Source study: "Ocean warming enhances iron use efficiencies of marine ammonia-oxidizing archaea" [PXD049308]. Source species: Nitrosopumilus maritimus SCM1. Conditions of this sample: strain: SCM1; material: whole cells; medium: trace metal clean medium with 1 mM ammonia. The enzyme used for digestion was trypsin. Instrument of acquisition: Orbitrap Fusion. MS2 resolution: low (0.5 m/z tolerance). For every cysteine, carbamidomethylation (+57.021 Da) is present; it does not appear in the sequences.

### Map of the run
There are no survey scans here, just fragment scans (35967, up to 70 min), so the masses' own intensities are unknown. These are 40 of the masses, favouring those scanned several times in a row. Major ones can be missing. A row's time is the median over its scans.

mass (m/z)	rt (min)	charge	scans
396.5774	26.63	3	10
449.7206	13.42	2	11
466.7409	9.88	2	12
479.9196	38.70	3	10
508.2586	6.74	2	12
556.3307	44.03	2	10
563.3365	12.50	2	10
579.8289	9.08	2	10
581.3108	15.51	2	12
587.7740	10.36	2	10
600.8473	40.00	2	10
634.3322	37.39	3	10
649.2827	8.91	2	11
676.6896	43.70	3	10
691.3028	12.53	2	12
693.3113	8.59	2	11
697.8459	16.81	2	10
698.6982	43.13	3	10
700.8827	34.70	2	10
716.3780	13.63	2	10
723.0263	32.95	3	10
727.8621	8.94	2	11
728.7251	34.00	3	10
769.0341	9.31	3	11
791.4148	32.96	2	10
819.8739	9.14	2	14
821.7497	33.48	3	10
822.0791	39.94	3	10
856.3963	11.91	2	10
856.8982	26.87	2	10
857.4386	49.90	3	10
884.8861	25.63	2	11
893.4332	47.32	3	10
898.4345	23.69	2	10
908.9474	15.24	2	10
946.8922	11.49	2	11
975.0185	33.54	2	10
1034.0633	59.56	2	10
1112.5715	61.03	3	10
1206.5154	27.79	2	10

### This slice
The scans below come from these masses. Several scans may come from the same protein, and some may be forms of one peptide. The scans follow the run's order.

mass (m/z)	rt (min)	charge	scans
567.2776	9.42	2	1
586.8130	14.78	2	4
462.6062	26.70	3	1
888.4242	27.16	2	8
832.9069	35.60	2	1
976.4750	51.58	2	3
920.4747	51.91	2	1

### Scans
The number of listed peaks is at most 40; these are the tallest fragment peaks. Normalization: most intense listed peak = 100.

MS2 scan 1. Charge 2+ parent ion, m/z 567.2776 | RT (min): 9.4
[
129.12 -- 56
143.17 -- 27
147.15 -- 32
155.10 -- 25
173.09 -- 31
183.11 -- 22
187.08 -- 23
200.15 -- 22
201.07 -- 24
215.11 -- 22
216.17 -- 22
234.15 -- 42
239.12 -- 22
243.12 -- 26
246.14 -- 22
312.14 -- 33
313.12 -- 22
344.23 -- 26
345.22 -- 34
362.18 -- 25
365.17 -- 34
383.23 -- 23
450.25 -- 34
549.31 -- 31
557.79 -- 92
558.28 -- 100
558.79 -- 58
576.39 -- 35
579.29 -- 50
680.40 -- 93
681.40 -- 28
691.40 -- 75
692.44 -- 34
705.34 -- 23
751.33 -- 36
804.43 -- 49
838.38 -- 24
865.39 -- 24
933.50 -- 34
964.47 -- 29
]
Interpretation: (-17.03)-QIASATESTSR
Probability correct: 0.98
From: Helicase HerA central domain-containing protein (Nmar_1243, A9A1G0)
What each peak is:
[
129.12 -- 56 <unassigned>
143.17 -- 27 <unassigned>
147.15 -- 32 <unassigned>
155.10 -- 25 <unassigned>
173.09 -- 31 <unassigned>
183.11 -- 22 <unassigned>
187.08 -- 23 <unassigned>
200.15 -- 22 <unassigned>
201.07 -- 24 <unassigned>
215.11 -- 22 <unassigned>
216.17 -- 22 <unassigned>
234.15 -- 42 <unassigned>
239.12 -- 22 <unassigned>
243.12 -- 26 <unassigned>
246.14 -- 22 <unassigned>
312.14 -- 33 <unassigned>
313.12 -- 22 <unassigned>
344.23 -- 26 <unassigned>
345.22 -- 34 <unassigned>
362.18 -- 25 <unassigned>
365.17 -- 34 <b4-H2O+>
383.23 -- 23 <b4+>
450.25 -- 34 <y4+>
549.31 -- 31 <unassigned>
557.79 -- 92 <unassigned>
558.28 -- 100 <precursor-H2O++>
558.79 -- 58 <unassigned>
576.39 -- 35 <unassigned>
579.29 -- 50 <y5+>
680.40 -- 93 <y6+>
681.40 -- 28 <y6+ isotope>
691.40 -- 75 <unassigned>
692.44 -- 34 <unassigned>
705.34 -- 23 <unassigned>
751.33 -- 36 <y7+>
804.43 -- 49 <unassigned>
838.38 -- 24 <y8+>
865.39 -- 24 <unassigned>
933.50 -- 34 <unassigned>
964.47 -- 29 <unassigned>
]

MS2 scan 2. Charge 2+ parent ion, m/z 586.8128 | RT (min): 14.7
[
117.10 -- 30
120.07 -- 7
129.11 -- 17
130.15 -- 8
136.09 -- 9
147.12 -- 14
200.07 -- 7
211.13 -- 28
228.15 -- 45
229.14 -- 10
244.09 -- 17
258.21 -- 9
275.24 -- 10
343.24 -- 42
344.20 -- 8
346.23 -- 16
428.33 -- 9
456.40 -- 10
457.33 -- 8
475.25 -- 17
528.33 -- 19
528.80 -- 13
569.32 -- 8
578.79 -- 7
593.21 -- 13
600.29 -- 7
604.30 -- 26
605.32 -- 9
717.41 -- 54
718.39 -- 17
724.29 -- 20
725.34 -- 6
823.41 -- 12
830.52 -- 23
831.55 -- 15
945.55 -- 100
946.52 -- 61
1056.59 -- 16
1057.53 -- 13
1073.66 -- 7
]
Interpretation: VQDIIEEAQK
Probability correct: 0.99
From: Helicase HerA central domain-containing protein (Nmar_1243, A9A1G0)
What each peak is:
[
117.10 -- 30 <unassigned>
120.07 -- 7 <unassigned>
129.11 -- 17 <y1-H2O+>
130.15 -- 8 <unassigned>
136.09 -- 9 <unassigned>
147.12 -- 14 <y1+>
200.07 -- 7 <a2+>
211.13 -- 28 <b2-NH3+>
228.15 -- 45 <b2+>
229.14 -- 10 <unassigned>
244.09 -- 17 <unassigned>
258.21 -- 9 <y2-NH3+>
275.24 -- 10 <y2+>
343.24 -- 42 <b3+>
344.20 -- 8 <unassigned>
346.23 -- 16 <y3+>
428.33 -- 9 <a4+>
456.40 -- 10 <b4+>
457.33 -- 8 <unassigned>
475.25 -- 17 <y4+>
528.33 -- 19 <y9-H2O++>
528.80 -- 13 <unassigned>
569.32 -- 8 <b5+>
578.79 -- 7 <precursor-NH3++>
593.21 -- 13 <unassigned>
600.29 -- 7 <unassigned>
604.30 -- 26 <y5+>
605.32 -- 9 <y5+ isotope>
717.41 -- 54 <y6+>
718.39 -- 17 <y6+ isotope>
724.29 -- 20 <unassigned>
725.34 -- 6 <unassigned>
823.41 -- 12 <unassigned>
830.52 -- 23 <y7+>
831.55 -- 15 <y7+ isotope>
945.55 -- 100 <y8+>
946.52 -- 61 <y8+ isotope>
1056.59 -- 16 <y9-NH3+>
1057.53 -- 13 <y9-NH3+ isotope>
1073.66 -- 7 <y9+>
]

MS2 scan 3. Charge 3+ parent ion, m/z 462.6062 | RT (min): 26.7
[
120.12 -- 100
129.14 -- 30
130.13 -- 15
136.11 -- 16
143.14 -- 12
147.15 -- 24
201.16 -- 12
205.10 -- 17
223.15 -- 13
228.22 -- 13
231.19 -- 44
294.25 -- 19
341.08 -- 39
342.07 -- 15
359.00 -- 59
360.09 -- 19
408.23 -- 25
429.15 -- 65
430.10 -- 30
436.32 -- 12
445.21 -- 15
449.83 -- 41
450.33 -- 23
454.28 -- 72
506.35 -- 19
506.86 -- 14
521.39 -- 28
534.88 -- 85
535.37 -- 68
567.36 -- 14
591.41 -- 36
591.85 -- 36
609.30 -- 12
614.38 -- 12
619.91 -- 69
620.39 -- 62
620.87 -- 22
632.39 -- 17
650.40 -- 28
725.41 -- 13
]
Interpretation: FGLGLGVVSQRPR
Probability correct: 0.99
From: Helicase HerA central domain-containing protein (Nmar_1243, A9A1G0)
What each peak is:
[
120.12 -- 100 <imm F>
129.14 -- 30 <unassigned>
130.13 -- 15 <unassigned>
136.11 -- 16 <unassigned>
143.14 -- 12 <unassigned>
147.15 -- 24 <unassigned>
201.16 -- 12 <unassigned>
205.10 -- 17 <b2+>
223.15 -- 13 <unassigned>
228.22 -- 13 <unassigned>
231.19 -- 44 <unassigned>
294.25 -- 19 <unassigned>
341.08 -- 39 <unassigned>
342.07 -- 15 <unassigned>
359.00 -- 59 <unassigned>
360.09 -- 19 <unassigned>
408.23 -- 25 <unassigned>
429.15 -- 65 <unassigned>
430.10 -- 30 <unassigned>
436.32 -- 12 <unassigned>
445.21 -- 15 <unassigned>
449.83 -- 41 <y8++>
450.33 -- 23 <unassigned>
454.28 -- 72 <unassigned>
506.35 -- 19 <y9++>
506.86 -- 14 <unassigned>
521.39 -- 28 <unassigned>
534.88 -- 85 <y10++>
535.37 -- 68 <unassigned>
567.36 -- 14 <unassigned>
591.41 -- 36 <unassigned>
591.85 -- 36 <y11++>
609.30 -- 12 <unassigned>
614.38 -- 12 <unassigned>
619.91 -- 69 <y12++>
620.39 -- 62 <unassigned>
620.87 -- 22 <unassigned>
632.39 -- 17 <unassigned>
650.40 -- 28 <unassigned>
725.41 -- 13 <b8-H2O+ or y6-NH3+>
]

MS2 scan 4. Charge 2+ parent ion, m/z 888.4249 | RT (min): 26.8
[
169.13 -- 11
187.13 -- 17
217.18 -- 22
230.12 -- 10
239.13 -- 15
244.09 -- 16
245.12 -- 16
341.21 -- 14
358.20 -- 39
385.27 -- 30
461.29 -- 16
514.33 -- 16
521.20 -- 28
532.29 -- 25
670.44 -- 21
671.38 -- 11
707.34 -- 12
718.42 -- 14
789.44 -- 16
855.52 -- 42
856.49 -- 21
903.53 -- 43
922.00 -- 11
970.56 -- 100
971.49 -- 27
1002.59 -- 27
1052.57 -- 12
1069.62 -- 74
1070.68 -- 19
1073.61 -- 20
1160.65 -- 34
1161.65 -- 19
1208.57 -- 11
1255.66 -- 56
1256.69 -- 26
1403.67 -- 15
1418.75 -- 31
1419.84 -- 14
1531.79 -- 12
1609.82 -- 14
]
Interpretation: IMGADQSAVNAWANAEK
Probability correct: 0.99
From: Helicase HerA central domain-containing protein (Nmar_1243, A9A1G0)
What each peak is:
[
169.13 -- 11 <unassigned>
187.13 -- 17 <unassigned>
217.18 -- 22 <a2+>
230.12 -- 10 <unassigned>
239.13 -- 15 <unassigned>
244.09 -- 16 <unassigned>
245.12 -- 16 <unassigned>
341.21 -- 14 <unassigned>
358.20 -- 39 <unassigned>
385.27 -- 30 <unassigned>
461.29 -- 16 <y4+>
514.33 -- 16 <y5-H2O+>
521.20 -- 28 <unassigned>
532.29 -- 25 <y5+>
670.44 -- 21 <unassigned>
671.38 -- 11 <unassigned>
707.34 -- 12 <unassigned>
718.42 -- 14 <y6+>
789.44 -- 16 <y7+>
855.52 -- 42 <b9-H2O+>
856.49 -- 21 <unassigned>
903.53 -- 43 <y8+>
922.00 -- 11 <unassigned>
970.56 -- 100 <b10-NH3+>
971.49 -- 27 <b10-NH3+ isotope>
1002.59 -- 27 <y9+>
1052.57 -- 12 <unassigned>
1069.62 -- 74 <unassigned>
1070.68 -- 19 <unassigned>
1073.61 -- 20 <y10+>
1160.65 -- 34 <y11+>
1161.65 -- 19 <y11+ isotope>
1208.57 -- 11 <unassigned>
1255.66 -- 56 <unassigned>
1256.69 -- 26 <unassigned>
1403.67 -- 15 <y13+>
1418.75 -- 31 <unassigned>
1419.84 -- 14 <unassigned>
1531.79 -- 12 <y15+>
1609.82 -- 14 <unassigned>
]

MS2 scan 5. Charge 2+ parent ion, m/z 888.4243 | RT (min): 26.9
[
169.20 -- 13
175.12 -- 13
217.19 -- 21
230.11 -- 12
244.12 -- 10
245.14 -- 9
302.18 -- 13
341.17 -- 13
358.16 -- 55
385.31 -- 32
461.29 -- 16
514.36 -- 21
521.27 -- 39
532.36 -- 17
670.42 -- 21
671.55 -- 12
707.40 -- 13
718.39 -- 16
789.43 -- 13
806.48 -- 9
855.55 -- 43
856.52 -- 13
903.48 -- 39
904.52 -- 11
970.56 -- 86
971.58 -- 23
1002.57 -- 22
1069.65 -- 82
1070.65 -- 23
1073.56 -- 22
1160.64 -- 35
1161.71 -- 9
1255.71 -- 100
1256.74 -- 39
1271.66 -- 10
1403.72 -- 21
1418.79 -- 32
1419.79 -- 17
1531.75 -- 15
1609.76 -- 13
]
Same precursor as scan 4 and at about the same time. Recurring here: scan 4's y6+, y7+, y8+, y9+, y10+, y11+, y13+ and y15+.
Interpretation: IMGADQSAVNAWANAEK
Probability correct: 0.99
From: Helicase HerA central domain-containing protein (Nmar_1243, A9A1G0)
What each peak is:
[
169.20 -- 13 <unassigned>
175.12 -- 13 <unassigned>
217.19 -- 21 <a2+>
230.11 -- 12 <unassigned>
244.12 -- 10 <unassigned>
245.14 -- 9 <b2+>
302.18 -- 13 <b3+>
341.17 -- 13 <unassigned>
358.16 -- 55 <unassigned>
385.31 -- 32 <unassigned>
461.29 -- 16 <y4+>
514.36 -- 21 <y5-H2O+>
521.27 -- 39 <unassigned>
532.36 -- 17 <y5+>
670.42 -- 21 <unassigned>
671.55 -- 12 <unassigned>
707.40 -- 13 <unassigned>
718.39 -- 16 <y6+>
789.43 -- 13 <y7+>
806.48 -- 9 <unassigned>
855.55 -- 43 <unassigned>
856.52 -- 13 <unassigned>
903.48 -- 39 <y8+>
904.52 -- 11 <y8+ isotope>
970.56 -- 86 <b10-NH3+>
971.58 -- 23 <b10-NH3+ isotope>
1002.57 -- 22 <y9+>
1069.65 -- 82 <unassigned>
1070.65 -- 23 <unassigned>
1073.56 -- 22 <y10+>
1160.64 -- 35 <y11+>
1161.71 -- 9 <y11+ isotope>
1255.71 -- 100 <unassigned>
1256.74 -- 39 <unassigned>
1271.66 -- 10 <y12-NH3+>
1403.72 -- 21 <y13+>
1418.79 -- 32 <unassigned>
1419.79 -- 17 <unassigned>
1531.75 -- 15 <y15+>
1609.76 -- 13 <unassigned>
]

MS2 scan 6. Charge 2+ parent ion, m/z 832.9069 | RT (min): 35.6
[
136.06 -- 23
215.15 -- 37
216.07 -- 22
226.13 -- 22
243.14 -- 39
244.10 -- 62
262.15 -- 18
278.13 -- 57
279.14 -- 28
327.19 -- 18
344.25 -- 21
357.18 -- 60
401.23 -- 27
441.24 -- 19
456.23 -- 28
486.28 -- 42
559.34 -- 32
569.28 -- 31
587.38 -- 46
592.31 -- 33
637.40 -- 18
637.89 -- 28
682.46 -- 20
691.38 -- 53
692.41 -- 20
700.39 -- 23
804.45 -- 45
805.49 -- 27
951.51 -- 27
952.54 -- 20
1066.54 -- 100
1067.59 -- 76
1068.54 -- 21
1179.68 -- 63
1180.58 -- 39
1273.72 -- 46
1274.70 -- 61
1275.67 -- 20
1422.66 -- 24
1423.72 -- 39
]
Interpretation: LENEIDFIVNSEDK
Probability correct: 0.99
From: Helicase HerA central domain-containing protein (Nmar_1243, A9A1G0)
What each peak is:
[
136.06 -- 23 <unassigned>
215.15 -- 37 <a2+>
216.07 -- 22 <unassigned>
226.13 -- 22 <b2-NH3+>
243.14 -- 39 <b2+>
244.10 -- 62 <unassigned>
262.15 -- 18 <y2+>
278.13 -- 57 <unassigned>
279.14 -- 28 <unassigned>
327.19 -- 18 <unassigned>
344.25 -- 21 <unassigned>
357.18 -- 60 <b3+>
401.23 -- 27 <unassigned>
441.24 -- 19 <unassigned>
456.23 -- 28 <unassigned>
486.28 -- 42 <b4+>
559.34 -- 32 <unassigned>
569.28 -- 31 <unassigned>
587.38 -- 46 <unassigned>
592.31 -- 33 <y5+>
637.40 -- 18 <unassigned>
637.89 -- 28 <unassigned>
682.46 -- 20 <unassigned>
691.38 -- 53 <y6+>
692.41 -- 20 <y6+ isotope>
700.39 -- 23 <unassigned>
804.45 -- 45 <y7+>
805.49 -- 27 <y7+ isotope>
951.51 -- 27 <y8+>
952.54 -- 20 <y8+ isotope>
1066.54 -- 100 <y9+>
1067.59 -- 76 <y9+ isotope>
1068.54 -- 21 <unassigned>
1179.68 -- 63 <y10+>
1180.58 -- 39 <y10+ isotope>
1273.72 -- 46 <unassigned>
1274.70 -- 61 <b11+>
1275.67 -- 20 <b11+ isotope>
1422.66 -- 24 <y12+>
1423.72 -- 39 <unassigned>
]

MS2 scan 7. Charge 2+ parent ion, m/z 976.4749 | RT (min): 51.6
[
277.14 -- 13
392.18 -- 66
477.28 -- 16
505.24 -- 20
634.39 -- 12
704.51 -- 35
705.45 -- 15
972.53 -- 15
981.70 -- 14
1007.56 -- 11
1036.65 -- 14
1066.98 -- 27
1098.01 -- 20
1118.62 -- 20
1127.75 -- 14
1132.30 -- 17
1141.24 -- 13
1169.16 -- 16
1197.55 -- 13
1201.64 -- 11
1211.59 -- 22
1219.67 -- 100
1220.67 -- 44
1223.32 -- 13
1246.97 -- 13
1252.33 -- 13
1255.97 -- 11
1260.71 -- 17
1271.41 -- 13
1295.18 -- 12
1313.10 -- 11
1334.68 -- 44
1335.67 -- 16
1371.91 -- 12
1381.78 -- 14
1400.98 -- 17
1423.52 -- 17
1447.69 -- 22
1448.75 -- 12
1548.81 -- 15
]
Interpretation: FEDILDPDMGDPISFIK
Probability correct: 0.90
From: Helicase HerA central domain-containing protein (Nmar_1243, A9A1G0)
What each peak is:
[
277.14 -- 13 <b2+>
392.18 -- 66 <b3+>
477.28 -- 16 <a4+ or y4-NH3+>
505.24 -- 20 <b4+>
634.39 -- 12 <unassigned>
704.51 -- 35 <y6+>
705.45 -- 15 <y6+ isotope>
972.53 -- 15 <unassigned>
981.70 -- 14 <unassigned>
1007.56 -- 11 <y9+>
1036.65 -- 14 <unassigned>
1066.98 -- 27 <unassigned>
1098.01 -- 20 <unassigned>
1118.62 -- 20 <unassigned>
1127.75 -- 14 <unassigned>
1132.30 -- 17 <unassigned>
1141.24 -- 13 <unassigned>
1169.16 -- 16 <unassigned>
1197.55 -- 13 <unassigned>
1201.64 -- 11 <y11-H2O+>
1211.59 -- 22 <unassigned>
1219.67 -- 100 <y11+>
1220.67 -- 44 <y11+ isotope>
1223.32 -- 13 <unassigned>
1246.97 -- 13 <unassigned>
1252.33 -- 13 <unassigned>
1255.97 -- 11 <unassigned>
1260.71 -- 17 <unassigned>
1271.41 -- 13 <unassigned>
1295.18 -- 12 <unassigned>
1313.10 -- 11 <unassigned>
1334.68 -- 44 <y12+>
1335.67 -- 16 <y12+ isotope>
1371.91 -- 12 <unassigned>
1381.78 -- 14 <unassigned>
1400.98 -- 17 <unassigned>
1423.52 -- 17 <unassigned>
1447.69 -- 22 <y13+>
1448.75 -- 12 <y13+ isotope>
1548.81 -- 15 <unassigned>
]

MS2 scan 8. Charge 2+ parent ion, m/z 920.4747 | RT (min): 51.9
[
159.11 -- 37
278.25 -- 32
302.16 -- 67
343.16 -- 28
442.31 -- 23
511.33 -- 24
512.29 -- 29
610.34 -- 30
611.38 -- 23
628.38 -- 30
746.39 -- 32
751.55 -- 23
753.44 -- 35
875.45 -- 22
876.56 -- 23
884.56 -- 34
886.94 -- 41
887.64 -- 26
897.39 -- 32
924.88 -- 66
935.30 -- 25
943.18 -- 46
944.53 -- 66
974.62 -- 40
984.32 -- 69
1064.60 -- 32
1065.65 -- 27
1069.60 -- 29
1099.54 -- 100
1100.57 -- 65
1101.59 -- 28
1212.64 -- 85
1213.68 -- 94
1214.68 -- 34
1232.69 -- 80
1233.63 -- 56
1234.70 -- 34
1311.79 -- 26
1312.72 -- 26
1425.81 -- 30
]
Interpretation: SVDLNVLSQMGSFAIMK
Probability correct: 0.99
From: Helicase HerA central domain-containing protein (Nmar_1243, A9A1G0)
What each peak is:
[
159.11 -- 37 <a2+>
278.25 -- 32 <y2+>
302.16 -- 67 <b3+>
343.16 -- 28 <unassigned>
442.31 -- 23 <unassigned>
511.33 -- 24 <b5-H2O+>
512.29 -- 29 <b5-NH3+>
610.34 -- 30 <b6-H2O+>
611.38 -- 23 <unassigned>
628.38 -- 30 <b6+>
746.39 -- 32 <unassigned>
751.55 -- 23 <unassigned>
753.44 -- 35 <y7+>
875.45 -- 22 <unassigned>
876.56 -- 23 <unassigned>
884.56 -- 34 <y8+>
886.94 -- 41 <unassigned>
887.64 -- 26 <unassigned>
897.39 -- 32 <unassigned>
924.88 -- 66 <unassigned>
935.30 -- 25 <unassigned>
943.18 -- 46 <unassigned>
944.53 -- 66 <unassigned>
974.62 -- 40 <unassigned>
984.32 -- 69 <unassigned>
1064.60 -- 32 <unassigned>
1065.65 -- 27 <unassigned>
1069.60 -- 29 <b10-H2O+>
1099.54 -- 100 <y10+>
1100.57 -- 65 <y10+ isotope>
1101.59 -- 28 <unassigned>
1212.64 -- 85 <y11+>
1213.68 -- 94 <b12-H2O+>
1214.68 -- 34 <b12-H2O+ isotope>
1232.69 -- 80 <unassigned>
1233.63 -- 56 <unassigned>
1234.70 -- 34 <unassigned>
1311.79 -- 26 <y12+>
1312.72 -- 26 <y12+ isotope>
1425.81 -- 30 <y13+>
]

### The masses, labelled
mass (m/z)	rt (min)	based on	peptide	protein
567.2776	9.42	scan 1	(-17.03)-QIASATESTSR	Helicase HerA central domain-containing protein (A9A1G0)
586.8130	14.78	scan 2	VQDIIEEAQK	Helicase HerA central domain-containing protein (A9A1G0)
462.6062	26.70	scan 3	FGLGLGVVSQRPR	Helicase HerA central domain-containing protein (A9A1G0)
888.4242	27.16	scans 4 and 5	IMGADQSAVNAWANAEK	Helicase HerA central domain-containing protein (A9A1G0)
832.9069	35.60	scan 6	LENEIDFIVNSEDK	Helicase HerA central domain-containing protein (A9A1G0)
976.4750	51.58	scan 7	FEDILDPDMGDPISFIK	Helicase HerA central domain-containing protein (A9A1G0)
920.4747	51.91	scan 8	SVDLNVLSQMGSFAIMK	Helicase HerA central domain-containing protein (A9A1G0)

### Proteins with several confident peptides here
- Scans 1, 2, 3, 4, 5, 6, 7 and 8: 7 peptides of Helicase HerA central domain-containing protein (Nmar_1243, A9A1G0). These scans cover residues 250-263, 275-284, 286-302, 390-419, 428-438 and 474-490 of its 510 residues.